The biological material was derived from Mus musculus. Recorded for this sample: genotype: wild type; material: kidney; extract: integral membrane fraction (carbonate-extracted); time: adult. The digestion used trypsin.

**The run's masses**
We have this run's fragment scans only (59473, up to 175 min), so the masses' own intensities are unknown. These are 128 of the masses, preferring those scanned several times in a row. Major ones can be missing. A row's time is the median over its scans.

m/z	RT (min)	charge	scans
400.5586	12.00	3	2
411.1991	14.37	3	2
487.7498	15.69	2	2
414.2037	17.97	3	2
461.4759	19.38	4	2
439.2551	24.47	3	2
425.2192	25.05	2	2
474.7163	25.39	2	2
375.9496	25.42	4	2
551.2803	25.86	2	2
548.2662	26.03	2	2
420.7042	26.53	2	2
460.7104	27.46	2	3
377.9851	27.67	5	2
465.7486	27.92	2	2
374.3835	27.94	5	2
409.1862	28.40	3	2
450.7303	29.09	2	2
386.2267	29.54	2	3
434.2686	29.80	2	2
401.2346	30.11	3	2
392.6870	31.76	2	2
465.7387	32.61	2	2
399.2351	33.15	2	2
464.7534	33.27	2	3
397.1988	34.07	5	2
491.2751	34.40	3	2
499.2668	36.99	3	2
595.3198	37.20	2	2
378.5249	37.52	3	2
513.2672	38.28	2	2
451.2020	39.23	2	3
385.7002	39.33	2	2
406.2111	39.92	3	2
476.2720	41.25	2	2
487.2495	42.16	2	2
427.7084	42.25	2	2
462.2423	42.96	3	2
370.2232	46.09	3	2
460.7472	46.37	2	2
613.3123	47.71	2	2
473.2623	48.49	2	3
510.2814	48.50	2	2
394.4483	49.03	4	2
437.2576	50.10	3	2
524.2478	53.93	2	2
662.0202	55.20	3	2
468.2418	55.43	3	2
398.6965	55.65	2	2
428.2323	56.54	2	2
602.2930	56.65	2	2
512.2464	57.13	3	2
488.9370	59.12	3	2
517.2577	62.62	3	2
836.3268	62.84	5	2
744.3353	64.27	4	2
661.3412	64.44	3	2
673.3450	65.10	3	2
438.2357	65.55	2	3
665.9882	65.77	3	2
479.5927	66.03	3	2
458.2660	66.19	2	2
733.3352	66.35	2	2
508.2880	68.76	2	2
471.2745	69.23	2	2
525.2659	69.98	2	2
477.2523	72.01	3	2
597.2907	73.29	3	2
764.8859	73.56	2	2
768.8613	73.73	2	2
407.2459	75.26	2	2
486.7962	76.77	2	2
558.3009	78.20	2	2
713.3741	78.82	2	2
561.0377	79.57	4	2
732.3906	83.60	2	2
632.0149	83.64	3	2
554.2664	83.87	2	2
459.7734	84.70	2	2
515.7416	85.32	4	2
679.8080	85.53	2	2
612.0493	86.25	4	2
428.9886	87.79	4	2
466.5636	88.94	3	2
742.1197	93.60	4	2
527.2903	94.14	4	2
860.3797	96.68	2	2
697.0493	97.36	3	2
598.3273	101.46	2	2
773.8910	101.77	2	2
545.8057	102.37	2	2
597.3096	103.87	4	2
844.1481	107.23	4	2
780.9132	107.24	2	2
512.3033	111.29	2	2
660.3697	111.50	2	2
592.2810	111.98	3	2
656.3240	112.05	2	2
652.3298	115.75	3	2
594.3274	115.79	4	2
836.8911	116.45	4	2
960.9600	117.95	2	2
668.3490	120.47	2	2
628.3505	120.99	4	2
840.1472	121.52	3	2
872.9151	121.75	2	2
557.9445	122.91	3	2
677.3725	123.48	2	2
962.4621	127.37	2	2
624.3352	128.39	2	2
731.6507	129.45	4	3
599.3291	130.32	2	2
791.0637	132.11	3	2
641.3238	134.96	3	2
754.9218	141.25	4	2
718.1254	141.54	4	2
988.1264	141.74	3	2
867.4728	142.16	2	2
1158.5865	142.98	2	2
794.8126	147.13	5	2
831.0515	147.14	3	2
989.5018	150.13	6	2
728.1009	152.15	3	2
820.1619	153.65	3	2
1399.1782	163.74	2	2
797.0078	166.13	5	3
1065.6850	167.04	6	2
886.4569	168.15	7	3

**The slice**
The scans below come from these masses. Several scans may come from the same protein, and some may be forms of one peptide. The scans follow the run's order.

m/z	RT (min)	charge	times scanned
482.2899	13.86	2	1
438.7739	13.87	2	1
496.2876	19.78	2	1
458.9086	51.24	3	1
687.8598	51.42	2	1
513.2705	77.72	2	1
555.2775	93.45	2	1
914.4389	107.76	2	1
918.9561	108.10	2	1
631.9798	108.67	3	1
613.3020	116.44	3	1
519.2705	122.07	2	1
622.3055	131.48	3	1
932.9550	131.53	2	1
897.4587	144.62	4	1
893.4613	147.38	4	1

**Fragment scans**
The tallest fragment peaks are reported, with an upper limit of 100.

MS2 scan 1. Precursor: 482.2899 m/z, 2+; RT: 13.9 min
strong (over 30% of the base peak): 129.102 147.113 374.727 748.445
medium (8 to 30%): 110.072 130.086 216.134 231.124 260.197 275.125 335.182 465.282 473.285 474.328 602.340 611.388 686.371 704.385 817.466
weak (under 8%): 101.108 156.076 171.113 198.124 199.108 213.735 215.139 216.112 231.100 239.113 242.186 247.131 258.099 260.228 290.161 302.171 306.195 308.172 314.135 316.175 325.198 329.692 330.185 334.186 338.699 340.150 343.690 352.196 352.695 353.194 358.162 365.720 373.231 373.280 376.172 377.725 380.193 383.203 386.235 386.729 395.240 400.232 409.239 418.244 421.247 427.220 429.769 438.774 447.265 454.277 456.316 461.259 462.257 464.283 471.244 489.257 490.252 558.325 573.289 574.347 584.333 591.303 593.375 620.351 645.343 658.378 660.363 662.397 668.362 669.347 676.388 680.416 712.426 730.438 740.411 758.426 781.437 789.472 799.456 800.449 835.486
Ions assigned:
147.113: y1
260.197: y2
373.280: y3
474.328: y4
611.388: y5
306.195: y5(2+)
748.445: y6
374.727: y6(2+)
438.774: y7(2+)
216.134: b2
353.194: b3
490.252: b4
591.303: b5
704.385: b6
352.695: b6(2+)
817.466: b7
409.239: b7(2+)
129.102: y1-H2O
130.086: y1-NH3
242.186: y2-H2O
456.316: y4-H2O
593.375: y5-H2O
730.438: y6-H2O
365.720: y6-H2O(2+)
429.769: y7-H2O(2+)
198.124: b2-H2O
199.108: b2-NH3
335.182: b3-H2O
573.289: b5-H2O
686.371: b6-H2O
343.690: b6-H2O(2+)
799.456: b7-H2O
400.232: b7-H2O(2+)
325.198: a3
462.257: a4
676.388: a6
789.472: a7
473.285: parent-H2O(2+)
215.139: int TL
239.113: int HT
247.131: int HH-CO
275.125: int HH
334.186: int HTL-H2O
352.196: int HTL
358.162: int HHT-H2O
376.172: int HHT
465.282: int HTLL
489.257: int HHTL
101.108: imm K
110.072: imm H
Sequences that fit:
  SKHHTLLK: 99%

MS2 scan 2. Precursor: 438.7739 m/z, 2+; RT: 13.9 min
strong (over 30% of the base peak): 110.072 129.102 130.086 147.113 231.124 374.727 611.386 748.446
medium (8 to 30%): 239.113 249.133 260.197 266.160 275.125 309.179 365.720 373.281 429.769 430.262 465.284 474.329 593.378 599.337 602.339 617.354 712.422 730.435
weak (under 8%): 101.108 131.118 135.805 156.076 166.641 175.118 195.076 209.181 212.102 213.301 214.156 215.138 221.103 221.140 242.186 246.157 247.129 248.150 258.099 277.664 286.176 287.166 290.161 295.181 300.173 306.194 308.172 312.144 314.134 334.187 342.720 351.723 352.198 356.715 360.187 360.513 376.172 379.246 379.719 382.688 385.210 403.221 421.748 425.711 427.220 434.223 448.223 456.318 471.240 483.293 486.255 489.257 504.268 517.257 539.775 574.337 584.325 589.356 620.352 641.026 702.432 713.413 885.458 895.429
Relative to scan 1, this peptide measures about 87.03 Da lighter. Shared peaks include that scan's y1, y2, y3, y4, y5, y5(2+), y6 and y6(2+). Moved by the same mass, divided by the ion's charge: that scan's b3 to 266.160 (b2 here), b4 to 403.221 (b3 here), b5 to 504.268 (b4 here), b6 to 617.354 (b5 here), b6(2+) to 309.179 (b5(2+) here).
Ions assigned:
147.113: y1
260.197: y2
373.281: y3
474.329: y4
611.386: y5
306.194: y5(2+)
748.446: y6
374.727: y6(2+)
266.160: b2
403.221: b3
504.268: b4
617.354: b5
309.179: b5(2+)
730.435: b6
365.720: b6(2+)
129.102: y1-H2O
130.086: y1-NH3
242.186: y2-H2O
456.318: y4-H2O
593.378: y5-H2O
248.150: b2-H2O
249.133: b2-NH3
385.210: b3-H2O
486.255: b4-H2O
599.337: b5-H2O
300.173: b5-H2O(2+)
712.422: b6-H2O
713.413: b6-NH3
356.715: b6-H2O(2+)
101.108: a1
589.356: a5
429.769: parent-H2O(2+)
430.262: parent-NH3(2+)
215.138: int TL
221.103: int HT-H2O
239.113: int HT
247.129: int HH-CO
275.125: int HH
334.187: int HTL-H2O
352.198: int HTL
376.172: int HHT
465.284: int HTLL
489.257: int HHTL
110.072: imm H
Sequences that fit:
  KHHTLLK: 99%

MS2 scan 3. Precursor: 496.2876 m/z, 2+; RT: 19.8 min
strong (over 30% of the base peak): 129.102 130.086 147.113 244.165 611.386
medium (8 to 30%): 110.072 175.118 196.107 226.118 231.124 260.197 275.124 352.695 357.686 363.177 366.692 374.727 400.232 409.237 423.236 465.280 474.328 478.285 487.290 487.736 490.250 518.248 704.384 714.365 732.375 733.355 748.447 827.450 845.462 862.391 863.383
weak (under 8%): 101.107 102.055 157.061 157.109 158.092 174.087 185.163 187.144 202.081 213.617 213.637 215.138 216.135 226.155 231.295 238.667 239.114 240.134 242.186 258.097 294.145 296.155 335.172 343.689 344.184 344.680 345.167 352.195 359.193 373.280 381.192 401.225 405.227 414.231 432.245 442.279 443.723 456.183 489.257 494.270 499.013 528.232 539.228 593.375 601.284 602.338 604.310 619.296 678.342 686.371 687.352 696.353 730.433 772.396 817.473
Compared with scan 1, this peptide measures about 28.00 Da heavier. Recurring here: that scan's y1, y2, y3, y4, y5, y6 and y6(2+). Shifted by that mass, divided by the ion's charge: scan 1's b3 to 381.192, b4 to 518.248, b5 to 619.296, b6 to 732.375, b6(2+) to 366.692.
Ions assigned:
147.113: y1
260.197: y2
373.280: y3
474.328: y4
611.386: y5
748.447: y6
374.727: y6(2+)
381.192: b3
518.248: b4
619.296: b5
732.375: b6
366.692: b6(2+)
845.462: b7
423.236: b7(2+)
129.102: y1-H2O
130.086: y1-NH3
242.186: y2-H2O
593.375: y5-H2O
730.433: y6-H2O
226.118: b2-H2O
363.177: b3-H2O
601.284: b5-H2O
714.365: b6-H2O
357.686: b6-H2O(2+)
827.450: b7-H2O
414.231: b7-H2O(2+)
216.135: a2
490.250: a4
704.384: a6
817.473: a7
187.144: int TL-CO
215.138: int TL
239.114: int HT
275.124: int HH
352.195: int HTL
465.280: int HTLL
489.257: int HHTL
101.107: imm K
110.072: imm H
Sequences that fit:
  (+27.99)-SKHHTLLK: 80%
  SK(+27.99)HHTLLK: 5%
The fragments leave the site open.

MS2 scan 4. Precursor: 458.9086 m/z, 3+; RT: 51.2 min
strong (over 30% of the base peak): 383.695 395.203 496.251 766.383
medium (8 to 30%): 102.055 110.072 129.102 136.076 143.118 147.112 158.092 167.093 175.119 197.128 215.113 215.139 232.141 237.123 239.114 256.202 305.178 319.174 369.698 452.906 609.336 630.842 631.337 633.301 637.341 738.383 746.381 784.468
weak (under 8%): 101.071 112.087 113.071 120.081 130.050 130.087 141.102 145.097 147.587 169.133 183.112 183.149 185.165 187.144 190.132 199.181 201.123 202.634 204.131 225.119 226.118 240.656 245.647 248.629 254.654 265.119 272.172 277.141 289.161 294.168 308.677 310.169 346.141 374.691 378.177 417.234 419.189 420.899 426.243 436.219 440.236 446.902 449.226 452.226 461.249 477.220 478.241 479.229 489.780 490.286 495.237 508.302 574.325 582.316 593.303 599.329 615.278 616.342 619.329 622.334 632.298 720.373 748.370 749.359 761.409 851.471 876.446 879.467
Ions assigned:
175.119: y1
232.141: y2
395.203: y3
496.251: y4
248.629: y4(2+)
609.336: y5
738.383: y6
619.329: y10(2+)
294.168: b2
147.587: b2(2+)
204.131: b3(2+)
508.302: b4
254.654: b4(2+)
637.341: b5
319.174: b5(2+)
766.383: b6
383.695: b6(2+)
879.467: b7
440.236: b7(2+)
158.092: y1-NH3
215.113: y2-NH3
378.177: y3-NH3
478.241: y4-H2O
479.229: y4-NH3
720.373: y6-H2O
277.141: b2-NH3
490.286: b4-H2O
245.647: b4-H2O(2+)
310.169: b5-H2O(2+)
748.370: b6-H2O
749.359: b6-NH3
374.691: b6-H2O(2+)
851.471: a7
452.906: parent-H2O(3+)
187.144: int LT-CO
197.128: int LT-H2O
215.139: int LT
237.123: int TY-CO
265.119: int TY
102.055: imm E
110.072: imm H
112.087: imm R-NH3
136.076: imm Y
Sequences that fit:
  HRLTEEITYGR: 99%

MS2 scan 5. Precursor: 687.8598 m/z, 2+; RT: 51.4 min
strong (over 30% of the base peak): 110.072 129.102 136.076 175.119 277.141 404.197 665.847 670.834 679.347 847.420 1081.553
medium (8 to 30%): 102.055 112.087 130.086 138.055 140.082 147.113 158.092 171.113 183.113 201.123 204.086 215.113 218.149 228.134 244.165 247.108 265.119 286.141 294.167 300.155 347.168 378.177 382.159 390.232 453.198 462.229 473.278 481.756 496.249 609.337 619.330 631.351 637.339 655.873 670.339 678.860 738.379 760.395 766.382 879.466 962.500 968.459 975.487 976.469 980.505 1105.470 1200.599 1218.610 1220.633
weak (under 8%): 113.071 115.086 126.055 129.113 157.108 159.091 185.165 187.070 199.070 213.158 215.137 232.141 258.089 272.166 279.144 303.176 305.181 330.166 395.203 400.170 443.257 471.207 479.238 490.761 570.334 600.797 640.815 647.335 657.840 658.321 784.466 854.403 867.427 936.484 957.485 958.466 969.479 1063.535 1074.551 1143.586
Same neutral mass as scan 4, at another charge and at about the same time. The peaks in common include scan 4's b7, y1, y2, y3, y4, y5, y6 and y10(2+).
Ions assigned:
175.119: y1
232.141: y2
395.203: y3
496.249: y4
609.337: y5
738.379: y6
867.427: y7
968.459: y8
1081.553: y9
619.330: y10(2+)
294.167: b2
637.339: b5
766.382: b6
879.466: b7
980.505: b8
490.761: b8(2+)
1143.586: b9
1200.599: b10
600.797: b10(2+)
157.108: y1-H2O
158.092: y1-NH3
215.113: y2-NH3
378.177: y3-NH3
1063.535: y9-H2O
1220.633: y10-NH3
277.141: b2-NH3
962.500: b8-H2O
481.756: b8-H2O(2+)
678.860: parent-H2O(2+)
679.347: parent-NH3(2+)
215.137: int LT
247.108: int TY-H2O
265.119: int TY
102.055: imm E
110.072: imm H
112.087: imm R-NH3
129.113: imm R
136.076: imm Y
Sequences that fit:
  HRLTEEITYGR: 99%

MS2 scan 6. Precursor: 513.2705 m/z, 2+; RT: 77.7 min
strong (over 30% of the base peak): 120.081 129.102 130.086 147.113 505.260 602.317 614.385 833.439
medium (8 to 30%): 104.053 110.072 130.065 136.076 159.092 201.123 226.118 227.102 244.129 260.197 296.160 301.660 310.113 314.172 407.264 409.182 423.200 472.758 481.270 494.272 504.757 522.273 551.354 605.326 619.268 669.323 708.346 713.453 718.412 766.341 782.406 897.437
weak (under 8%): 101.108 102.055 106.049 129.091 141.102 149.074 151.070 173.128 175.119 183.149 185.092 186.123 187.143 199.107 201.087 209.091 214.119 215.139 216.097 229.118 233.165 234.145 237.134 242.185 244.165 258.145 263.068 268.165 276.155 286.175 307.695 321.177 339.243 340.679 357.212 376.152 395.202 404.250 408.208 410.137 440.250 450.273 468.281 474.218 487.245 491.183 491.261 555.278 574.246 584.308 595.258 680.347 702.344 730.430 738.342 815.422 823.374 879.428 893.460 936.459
Ions assigned:
147.113: y1
260.197: y2
407.264: y3
669.323: y5
782.406: y6
897.437: y7
244.129: b2
357.212: b3
619.268: b5
766.341: b6
879.428: b7
129.102: y1-H2O
130.086: y1-NH3
242.185: y2-H2O
505.260: y4-NH3
605.326: y5-CH4SO
718.412: y6-CH4SO
833.439: y7-CH4SO
226.118: b2-H2O
227.102: b2-NH3
440.250: b4-CH4SO
555.278: b5-CH4SO
702.344: b6-CH4SO
815.422: b7-CH4SO
101.108: a1
738.342: a6
481.270: parent-CH4SO(2+)
504.757: parent-NH3(2+)
376.152: int DIM(+15.99)
410.137: int M(+15.99)DF
491.183: int DIM(+15.99)D
104.053: imm M
120.081: imm F
Sequences that fit:
  KDIM(+15.99)DFLK: 99%

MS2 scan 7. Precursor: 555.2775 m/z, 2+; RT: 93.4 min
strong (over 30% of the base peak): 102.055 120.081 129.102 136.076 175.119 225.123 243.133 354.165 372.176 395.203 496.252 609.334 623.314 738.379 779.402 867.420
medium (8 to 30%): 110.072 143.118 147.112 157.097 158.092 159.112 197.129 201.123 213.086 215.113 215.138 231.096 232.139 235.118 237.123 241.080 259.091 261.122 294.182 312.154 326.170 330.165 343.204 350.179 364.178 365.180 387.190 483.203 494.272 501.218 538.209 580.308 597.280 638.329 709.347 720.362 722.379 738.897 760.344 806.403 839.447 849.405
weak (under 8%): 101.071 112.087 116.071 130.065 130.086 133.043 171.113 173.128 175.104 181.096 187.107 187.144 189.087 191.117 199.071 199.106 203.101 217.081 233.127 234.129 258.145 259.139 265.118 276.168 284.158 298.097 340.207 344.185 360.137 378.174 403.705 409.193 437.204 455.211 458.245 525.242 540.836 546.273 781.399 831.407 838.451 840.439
Relative to scan 4, the neutral mass is about 265.16 Da lighter. Shared peaks include scan 4's y1, y2, y3, y4, y5 and y6. Moved by the same mass: scan 4's b4 to 243.133 (b2 here), b5 to 372.176 (b3 here), b6 to 501.218 (b4 here).
Ions assigned:
175.119: y1
232.139: y2
395.203: y3
496.252: y4
609.334: y5
738.379: y6
867.420: y7
243.133: b2
372.176: b3
501.218: b4
158.092: y1-NH3
215.113: y2-NH3
378.174: y3-NH3
720.362: y6-H2O
849.405: y7-H2O
225.123: b2-H2O
354.165: b3-H2O
483.203: b4-H2O
215.138: a2
344.185: a3
546.273: parent-H2O(2+)
203.101: int TE-CO
213.086: int TE-H2O
231.096: int TE
237.123: int TY-CO
241.080: int EE-H2O
259.091: int EE
265.118: int TY
360.137: int TEE
102.055: imm E
112.087: imm R-NH3
136.076: imm Y
Sequences that fit:
  (+27.99)-LTEEITYGR: 90%

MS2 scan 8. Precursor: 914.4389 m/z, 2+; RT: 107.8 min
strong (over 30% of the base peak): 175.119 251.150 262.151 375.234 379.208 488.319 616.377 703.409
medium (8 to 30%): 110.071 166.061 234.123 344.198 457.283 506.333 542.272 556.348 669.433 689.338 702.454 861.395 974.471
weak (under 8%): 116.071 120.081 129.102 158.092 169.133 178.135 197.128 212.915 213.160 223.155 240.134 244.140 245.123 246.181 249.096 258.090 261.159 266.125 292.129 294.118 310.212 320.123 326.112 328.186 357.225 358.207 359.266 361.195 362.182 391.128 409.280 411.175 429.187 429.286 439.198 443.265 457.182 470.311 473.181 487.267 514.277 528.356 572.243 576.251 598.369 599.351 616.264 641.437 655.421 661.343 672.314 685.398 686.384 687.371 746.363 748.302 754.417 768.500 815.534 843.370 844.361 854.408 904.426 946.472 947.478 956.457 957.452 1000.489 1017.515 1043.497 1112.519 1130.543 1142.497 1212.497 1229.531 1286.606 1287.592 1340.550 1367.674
Ions assigned:
175.119: y1
262.151: y2
375.234: y3
488.319: y4
616.377: y5
703.409: y6
854.408: y7
1286.606: y11
251.150: b2
379.208: b3
542.272: b4
689.338: b5
746.363: b6
861.395: b7
974.471: b8
1212.497: b10
1340.550: b11
158.092: y1-NH3
244.140: y2-H2O
245.123: y2-NH3
357.225: y3-H2O
358.207: y3-NH3
470.311: y4-H2O
598.369: y5-H2O
599.351: y5-NH3
685.398: y6-H2O
686.384: y6-NH3
361.195: b3-H2O
362.182: b3-NH3
672.314: b5-NH3
843.370: b7-H2O
844.361: b7-NH3
956.457: b8-H2O
957.452: b8-NH3
223.155: a2
514.277: a4
661.343: a5
946.472: a8
266.125: int HQ
292.129: int QY
320.123: int FGD
429.187: int HQY
439.198: int QYF
110.071: imm H
120.081: imm F
947.478: a8 isotope
Sequences that fit:
  IHQYFGDLC(+47.98)SQLLSR: 90%

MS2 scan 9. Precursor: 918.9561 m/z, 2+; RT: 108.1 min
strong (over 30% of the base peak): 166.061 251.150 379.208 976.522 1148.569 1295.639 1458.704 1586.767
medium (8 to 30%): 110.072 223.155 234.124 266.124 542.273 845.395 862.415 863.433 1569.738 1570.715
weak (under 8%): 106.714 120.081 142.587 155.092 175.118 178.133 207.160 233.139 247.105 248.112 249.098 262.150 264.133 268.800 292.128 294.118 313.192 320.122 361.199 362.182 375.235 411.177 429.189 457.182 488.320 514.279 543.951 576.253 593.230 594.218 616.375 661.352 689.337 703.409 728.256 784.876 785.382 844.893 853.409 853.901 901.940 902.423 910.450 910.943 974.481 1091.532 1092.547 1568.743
Compared with scan 8, the neutral mass is about 9.03 Da heavier. Recurring here: scan 8's b5, b8, y1, y2, y3, y4, y5 and y6. Moved by the same mass: that scan's y7 to 863.433, y11 to 1295.639.
Ions assigned:
175.118: y1
262.150: y2
375.235: y3
488.320: y4
616.375: y5
703.409: y6
863.433: y7
976.522: y8
1148.569: y10
1295.639: y11
1458.704: y12
1586.767: y13
862.415: y14(2+)
251.150: b2
379.208: b3
542.273: b4
689.337: b5
974.481: b8
1568.743: y13-H2O
1569.738: y13-NH3
784.876: y13-H2O(2+)
785.382: y13-NH3(2+)
853.409: y14-H2O(2+)
853.901: y14-NH3(2+)
233.139: b2-H2O
361.199: b3-H2O
362.182: b3-NH3
223.155: a2
514.279: a4
910.450: parent-NH3(2+)
264.133: int QY-CO
266.124: int HQ
292.128: int QY
320.122: int FGD
429.189: int HQY
576.253: int HQYF
110.072: imm H
120.081: imm F
Sequences that fit:
  IHQYFGDLC(+57.02)SQLLSR: 99%

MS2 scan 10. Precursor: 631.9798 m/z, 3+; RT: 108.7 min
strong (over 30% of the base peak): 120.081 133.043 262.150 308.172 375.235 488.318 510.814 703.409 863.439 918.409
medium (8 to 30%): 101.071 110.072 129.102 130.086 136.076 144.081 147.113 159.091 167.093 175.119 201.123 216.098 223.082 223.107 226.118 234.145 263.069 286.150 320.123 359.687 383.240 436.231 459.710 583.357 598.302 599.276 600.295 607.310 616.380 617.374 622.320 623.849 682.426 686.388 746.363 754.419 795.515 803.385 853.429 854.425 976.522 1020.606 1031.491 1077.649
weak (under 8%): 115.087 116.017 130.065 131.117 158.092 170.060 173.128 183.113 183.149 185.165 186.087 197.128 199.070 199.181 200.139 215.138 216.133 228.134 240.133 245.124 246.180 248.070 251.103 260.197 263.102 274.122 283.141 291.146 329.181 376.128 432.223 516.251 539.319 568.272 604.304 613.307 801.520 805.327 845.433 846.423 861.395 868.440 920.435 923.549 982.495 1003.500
Against scan 9, the neutral mass is about 57.02 Da heavier. Shared peaks include scan 9's y1, y2, y3, y4, y5, y6, y7 and y8. Shifted by that mass: that scan's b2 to 308.172, b3 to 436.231, b5 to 746.363, b8 to 1031.491.
Ions assigned:
175.119: y1
262.150: y2
375.235: y3
488.318: y4
616.380: y5
703.409: y6
863.439: y7
432.223: y7(2+)
976.522: y8
308.172: b2
436.231: b3
746.363: b5
803.385: b6
918.409: b7
459.710: b7(2+)
1031.491: b8
516.251: b8(2+)
158.092: y1-NH3
245.124: y2-NH3
686.388: y6-NH3
845.433: y7-H2O
291.146: b4-H2O(2+)
1003.500: a8
173.128: int LS-CO
183.113: int LS-H2O
201.123: int LS
216.098: int SQ
248.070: int C(+57.02)S
274.122: int LC(+57.02)
320.123: int FGD
329.181: int SQL
376.128: int C(+57.02)SQ
101.071: imm Q
110.072: imm H
120.081: imm F
133.043: imm C(cam)
136.076: imm Y
Sequences that fit:
  IH(+57.02)QYFGDLC(+57.02)SQLLSR: 65%
  (+57.02)-IHQYFGDLC(+57.02)SQLLSR: 5%
The fragments leave the site open.

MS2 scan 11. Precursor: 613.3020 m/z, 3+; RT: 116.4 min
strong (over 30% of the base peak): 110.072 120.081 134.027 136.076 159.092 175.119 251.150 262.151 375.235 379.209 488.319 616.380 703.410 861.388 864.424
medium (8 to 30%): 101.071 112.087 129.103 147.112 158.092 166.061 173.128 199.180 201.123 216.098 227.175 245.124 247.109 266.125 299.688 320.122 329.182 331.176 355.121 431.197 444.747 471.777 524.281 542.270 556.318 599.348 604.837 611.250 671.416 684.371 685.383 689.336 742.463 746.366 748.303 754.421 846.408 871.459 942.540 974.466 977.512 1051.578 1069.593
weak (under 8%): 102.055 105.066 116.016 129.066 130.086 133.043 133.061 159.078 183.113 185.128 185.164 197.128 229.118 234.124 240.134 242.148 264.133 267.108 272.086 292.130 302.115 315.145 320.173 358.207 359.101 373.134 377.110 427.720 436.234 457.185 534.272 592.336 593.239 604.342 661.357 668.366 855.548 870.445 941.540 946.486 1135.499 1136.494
Ions assigned:
175.119: y1
262.151: y2
375.235: y3
488.319: y4
864.424: y7
977.512: y8
251.150: b2
379.209: b3
542.270: b4
689.336: b5
746.366: b6
861.388: b7
431.197: b7(2+)
974.466: b8
158.092: y1-NH3
245.124: y2-NH3
358.207: y3-NH3
599.348: y5-H2O
846.408: y7-H2O
173.128: int LS-CO
183.113: int LS-H2O
199.180: int LL-CO
201.123: int LS
227.175: int LL
229.118: int DL
264.133: int QY-CO
266.125: int HQ
292.130: int QY
320.122: int FGD
359.101: int C(+57.02)SQ(+0.98)-H2O
377.110: int C(+57.02)SQ(+0.98)
101.071: imm Q
110.072: imm H
112.087: imm R-NH3
120.081: imm F
133.043: imm C(cam)
136.076: imm Y
Sequences that fit:
  IHQYFGDLC(+57.02)SQ(+0.98)LLSR: 40%
  IHQYFGDLC(+57.02)SQLLSR selected as M+1: 5%
Deamidation and a 13C precursor both add about 1 Da.

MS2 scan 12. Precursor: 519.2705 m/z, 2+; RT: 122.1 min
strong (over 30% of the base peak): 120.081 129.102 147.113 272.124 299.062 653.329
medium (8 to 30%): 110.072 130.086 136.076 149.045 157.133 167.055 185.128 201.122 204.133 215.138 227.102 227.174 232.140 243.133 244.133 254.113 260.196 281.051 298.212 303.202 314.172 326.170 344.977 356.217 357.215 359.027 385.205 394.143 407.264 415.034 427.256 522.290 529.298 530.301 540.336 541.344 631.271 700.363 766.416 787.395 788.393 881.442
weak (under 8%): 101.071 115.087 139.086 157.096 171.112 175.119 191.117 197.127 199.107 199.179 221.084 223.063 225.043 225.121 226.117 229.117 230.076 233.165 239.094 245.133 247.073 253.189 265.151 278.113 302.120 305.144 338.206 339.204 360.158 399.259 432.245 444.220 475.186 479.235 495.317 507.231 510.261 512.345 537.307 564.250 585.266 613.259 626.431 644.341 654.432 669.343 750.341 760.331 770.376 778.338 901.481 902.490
Relative to scan 6, this peptide measures about 12.00 Da heavier. The peaks in common include scan 6's y1, y2 and y3. Moved by the same mass: that scan's b5 to 631.271, b6 to 778.338.
Ions assigned:
147.113: y1
260.196: y2
407.264: y3
522.290: y4
653.329: y5
766.416: y6
881.442: y7
157.096: b1
272.124: b2
385.205: b3
631.271: b5
778.338: b6
130.086: y1-NH3
254.113: b2-H2O
613.259: b5-H2O
760.331: b6-H2O
129.102: a1
357.215: a3
510.261: parent-H2O(2+)
360.158: int DIM
394.143: int MDF
475.186: int DIMD
120.081: imm F
Sequences that fit:
  (+27.99)-KDIMDFLK: 90%

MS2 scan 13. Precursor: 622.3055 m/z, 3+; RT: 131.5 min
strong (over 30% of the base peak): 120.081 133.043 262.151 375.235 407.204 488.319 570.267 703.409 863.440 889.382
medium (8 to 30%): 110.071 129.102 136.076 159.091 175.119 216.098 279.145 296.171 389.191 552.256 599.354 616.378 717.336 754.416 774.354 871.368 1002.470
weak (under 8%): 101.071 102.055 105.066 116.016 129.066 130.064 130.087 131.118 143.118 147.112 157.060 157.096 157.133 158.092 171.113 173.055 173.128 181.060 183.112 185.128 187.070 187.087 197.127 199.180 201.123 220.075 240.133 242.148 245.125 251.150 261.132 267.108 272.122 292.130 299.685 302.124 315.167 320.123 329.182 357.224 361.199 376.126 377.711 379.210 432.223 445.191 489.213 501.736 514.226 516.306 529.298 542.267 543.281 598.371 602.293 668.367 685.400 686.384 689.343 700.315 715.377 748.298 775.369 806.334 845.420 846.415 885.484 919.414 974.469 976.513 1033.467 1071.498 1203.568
Against scan 9, the neutral mass is about 28.00 Da heavier. The peaks in common include that scan's y1, y2, y3, y4, y5, y6 and y7. Moved by the same mass: scan 9's b2 to 279.145, b3 to 407.204, b4 to 570.267, b5 to 717.336, b8 to 1002.470.
Ions assigned:
175.119: y1
262.151: y2
375.235: y3
488.319: y4
616.378: y5
703.409: y6
863.440: y7
432.223: y7(2+)
279.145: b2
407.204: b3
570.267: b4
717.336: b5
774.354: b6
889.382: b7
445.191: b7(2+)
1002.470: b8
501.736: b8(2+)
158.092: y1-NH3
245.125: y2-NH3
357.224: y3-H2O
598.371: y5-H2O
599.354: y5-NH3
299.685: y5-H2O(2+)
685.400: y6-H2O
686.384: y6-NH3
846.415: y7-NH3
261.132: b2-H2O
389.191: b3-H2O
552.256: b4-H2O
700.315: b5-NH3
871.368: b7-H2O
251.150: a2
379.210: a3
689.343: a5
974.469: a8
173.055: int GD
173.128: int LS-CO
183.112: int LS-H2O
201.123: int LS
216.098: int SQ
242.148: int QL
292.130: int QY
320.123: int FGD
329.182: int SQL
376.126: int C(+57.02)SQ
489.213: int LC(+57.02)SQ
101.071: imm Q
110.071: imm H
120.081: imm F
133.043: imm C(cam)
136.076: imm Y
Sequences that fit:
  (+27.99)-IHQYFGDLC(+57.02)SQLLSR: 85%

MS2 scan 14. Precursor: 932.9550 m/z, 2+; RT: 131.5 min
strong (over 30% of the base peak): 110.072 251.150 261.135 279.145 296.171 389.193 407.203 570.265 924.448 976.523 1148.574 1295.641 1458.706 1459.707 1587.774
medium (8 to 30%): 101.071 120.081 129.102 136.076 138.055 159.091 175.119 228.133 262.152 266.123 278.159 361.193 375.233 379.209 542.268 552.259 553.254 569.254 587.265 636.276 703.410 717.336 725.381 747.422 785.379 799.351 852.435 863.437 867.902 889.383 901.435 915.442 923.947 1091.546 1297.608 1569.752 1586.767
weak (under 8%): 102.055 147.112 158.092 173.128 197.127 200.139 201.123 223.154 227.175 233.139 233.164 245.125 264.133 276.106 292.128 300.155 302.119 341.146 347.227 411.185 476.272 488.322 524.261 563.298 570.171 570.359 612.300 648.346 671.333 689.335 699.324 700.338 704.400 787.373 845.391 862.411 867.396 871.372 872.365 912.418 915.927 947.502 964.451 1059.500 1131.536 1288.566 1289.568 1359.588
Same neutral mass as scan 13, in a different charge state and at about the same time. Shared peaks include scan 13's b5, b7, y1, y2, y3, y4, y6 and y7.
Ions assigned:
175.119: y1
262.152: y2
375.233: y3
488.322: y4
703.410: y6
863.437: y7
976.523: y8
1091.546: y9
1148.574: y10
1295.641: y11
1458.706: y12
1586.767: y13
862.411: y14(2+)
279.145: b2
407.203: b3
570.265: b4
717.336: b5
889.383: b7
158.092: y1-NH3
245.125: y2-NH3
1131.536: y10-NH3
1569.752: y13-NH3
785.379: y13-NH3(2+)
261.135: b2-H2O
389.193: b3-H2O
552.259: b4-H2O
699.324: b5-H2O
871.372: b7-H2O
872.365: b7-NH3
1359.588: b11-H2O
251.150: a2
379.209: a3
542.268: a4
923.947: parent-H2O(2+)
924.448: parent-NH3(2+)
173.128: int LS-CO
201.123: int LS
227.175: int LL
264.133: int QY-CO
266.123: int HQ
292.128: int QY
101.071: imm Q
110.072: imm H
120.081: imm F
136.076: imm Y
1459.707: y12 isotope
1587.774: y13 isotope
Sequences that fit:
  (+27.99)-IHQYFGDLC(+57.02)SQLLSR: 90%

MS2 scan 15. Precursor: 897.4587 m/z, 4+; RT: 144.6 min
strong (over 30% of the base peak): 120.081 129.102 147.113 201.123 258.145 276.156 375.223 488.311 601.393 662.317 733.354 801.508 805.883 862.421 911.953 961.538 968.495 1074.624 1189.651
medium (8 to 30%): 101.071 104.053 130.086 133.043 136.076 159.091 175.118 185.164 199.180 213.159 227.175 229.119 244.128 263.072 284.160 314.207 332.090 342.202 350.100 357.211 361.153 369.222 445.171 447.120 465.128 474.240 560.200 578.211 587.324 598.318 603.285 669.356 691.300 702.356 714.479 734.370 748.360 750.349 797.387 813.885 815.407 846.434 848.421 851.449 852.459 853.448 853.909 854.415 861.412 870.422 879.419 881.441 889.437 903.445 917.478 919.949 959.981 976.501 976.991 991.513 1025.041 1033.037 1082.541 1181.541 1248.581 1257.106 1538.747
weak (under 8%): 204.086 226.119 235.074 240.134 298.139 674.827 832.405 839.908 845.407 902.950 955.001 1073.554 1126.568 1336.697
Relative to scan 6, the neutral mass is about 2561.28 Da heavier. The peaks in common include scan 6's b2, b3 and y1.
Ions assigned:
147.113: y1
276.156: y2
375.223: y3
488.311: y4
601.393: y5
714.479: y6
801.508: y7
961.538: y8
1074.624: y9
1189.651: y10
1336.697: y11
1538.747: y13
244.128: b2
357.211: b3
603.285: b5
750.349: b6
991.513: b8
674.827: b11(2+)
748.360: b12(2+)
805.883: b13(2+)
862.421: b14(2+)
911.953: b15(2+)
968.495: b16(2+)
1025.041: b17(2+)
1082.541: b18(2+)
1257.106: b21(2+)
129.102: y1-H2O
130.086: y1-NH3
258.145: y2-H2O
226.119: b2-H2O
845.407: b7-H2O
853.909: b14-NH3(2+)
902.950: b15-H2O(2+)
903.445: b15-NH3(2+)
959.981: b16-NH3(2+)
1073.554: b18-H2O(2+)
1248.581: b21-NH3(2+)
185.164: int LV-CO
199.180: int LL-CO
201.123: int SL
213.159: int LV
227.175: int LL
229.119: int DI
235.074: int SM(+15.99)
263.072: int M(+15.99)D
314.207: int SLL
332.090: int DSM(+15.99)-H2O
342.202: int LLD
350.100: int DSM(+15.99)
361.153: int LC(+57.02)S
465.128: int DSM(+15.99)D
474.240: int LC(+57.02)SL
104.053: imm M
120.081: imm F
133.043: imm C(cam)
854.415: b14-NH3(2+) isotope
Sequences that fit:
  KDIMDFLKNENFDLVLLDSM(+15.99)DLC(+57.02)SLLIVEK: 99%

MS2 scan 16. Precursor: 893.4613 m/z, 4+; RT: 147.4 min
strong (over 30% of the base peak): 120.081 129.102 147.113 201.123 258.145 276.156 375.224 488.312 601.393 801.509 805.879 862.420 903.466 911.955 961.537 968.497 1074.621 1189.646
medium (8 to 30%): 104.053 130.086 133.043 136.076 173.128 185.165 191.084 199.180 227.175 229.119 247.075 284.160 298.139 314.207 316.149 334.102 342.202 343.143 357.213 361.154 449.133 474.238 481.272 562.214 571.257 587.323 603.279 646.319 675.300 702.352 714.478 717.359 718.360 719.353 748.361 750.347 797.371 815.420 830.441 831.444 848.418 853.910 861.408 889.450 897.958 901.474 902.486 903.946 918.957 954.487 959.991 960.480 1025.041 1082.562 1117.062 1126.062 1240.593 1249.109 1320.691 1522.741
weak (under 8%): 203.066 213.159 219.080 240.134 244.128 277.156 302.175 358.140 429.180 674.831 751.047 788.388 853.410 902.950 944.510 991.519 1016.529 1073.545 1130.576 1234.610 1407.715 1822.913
Against scan 15, the neutral mass is about 15.99 Da lighter. Recurring here: that scan's y3, y4, y5, y6, y7, y8, y9 and y10. Shifted by that mass, divided by the ion's charge: scan 15's b21(2+) to 1249.109, y11 to 1320.691, y13 to 1522.741.
Ions assigned:
147.113: y1
276.156: y2
375.224: y3
488.312: y4
601.393: y5
714.478: y6
801.509: y7
961.537: y8
481.272: y8(2+)
1074.621: y9
1189.646: y10
1320.691: y11
1407.715: y12
1522.741: y13
903.466: y23(3+)
244.128: b2
357.213: b3
603.279: b5
750.347: b6
991.519: b8
1234.610: b10
674.831: b11(2+)
748.361: b12(2+)
805.879: b13(2+)
862.420: b14(2+)
1822.913: b15
911.955: b15(2+)
968.497: b16(2+)
1025.041: b17(2+)
1082.562: b18(2+)
1126.062: b19(2+)
751.047: b19(3+)
1249.109: b21(2+)
129.102: y1-H2O
130.086: y1-NH3
258.145: y2-H2O
944.510: y8-NH3
797.371: b13-NH3(2+)
853.410: b14-H2O(2+)
853.910: b14-NH3(2+)
902.950: b15-H2O(2+)
959.991: b16-NH3(2+)
1016.529: b17-NH3(2+)
1073.545: b18-H2O(2+)
1117.062: b19-H2O(2+)
1240.593: b21-NH3(2+)
173.128: int SL-CO
185.165: int LV-CO
191.084: int SM-CO
199.180: int LL-CO
201.123: int SL
203.066: int DS
213.159: int LV
219.080: int SM
227.175: int LL
229.119: int DI
247.075: int MD
298.139: int LDS-H2O
314.207: int SLL
316.149: int LDS
342.202: int LLD
343.143: int LC(+57.02)S-H2O
361.154: int LC(+57.02)S
449.133: int DSMD
474.238: int LC(+57.02)SL
104.053: imm M
120.081: imm F
133.043: imm C(cam)
Sequences that fit:
  KDIMDFLKNENFDLVLLDSMDLC(+57.02)SLLIVEK: 99%
Further peaks fit a co-eluting peptide: TSLYLASSASAEFFADIALAPMEAAK, charge 3, m/z 892.45; its peaks: y6 646.319, y7 717.359, y8 830.441, y9 901.474

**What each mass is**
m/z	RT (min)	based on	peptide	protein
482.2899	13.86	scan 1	SKHHTLLK	Ugt3a2
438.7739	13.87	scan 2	KHHTLLK	Ugt3a2
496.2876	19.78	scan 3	(+27.99)-SKHHTLLK (site uncertain)	Ugt3a2
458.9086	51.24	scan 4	HRLTEEITYGR	Ugt3a2
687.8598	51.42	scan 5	HRLTEEITYGR	Ugt3a2
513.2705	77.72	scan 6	KDIM(+15.99)DFLK	Ugt3a2
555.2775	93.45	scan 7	(+27.99)-LTEEITYGR	Ugt3a2
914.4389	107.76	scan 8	IHQYFGDLC(+47.98)SQLLSR	Ugt3a2
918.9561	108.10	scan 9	IHQYFGDLC(+57.02)SQLLSR	Ugt3a2
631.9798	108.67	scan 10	IH(+57.02)QYFGDLC(+57.02)SQLLSR (uncertain)	Ugt3a2, if the peptide is right
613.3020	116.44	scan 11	IHQYFGDLC(+57.02)SQ(+0.98)LLSR (only a guess)	Ugt3a2, if the peptide is right
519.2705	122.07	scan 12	(+27.99)-KDIMDFLK	Ugt3a2
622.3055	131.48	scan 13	(+27.99)-IHQYFGDLC(+57.02)SQLLSR	Ugt3a2
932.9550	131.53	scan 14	(+27.99)-IHQYFGDLC(+57.02)SQLLSR	Ugt3a2
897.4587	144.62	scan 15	KDIMDFLKNENFDLVLLDSM(+15.99)DLC(+57.02)SLLIVEK	Ugt3a2
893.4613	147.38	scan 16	KDIMDFLKNENFDLVLLDSMDLC(+57.02)SLLIVEK	Ugt3a2

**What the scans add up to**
- Scans 1, 2, 3, 4, 5, 6, 7, 8, 9, 12, 13, 14, 15 and 16: 7 peptides of UDP-glucuronosyltransferase 3A2 (Ugt3a2, Q8JZZ0). These scans cover residues 93-156 of its 523 residues. Scans 10 and 11 may belong here too.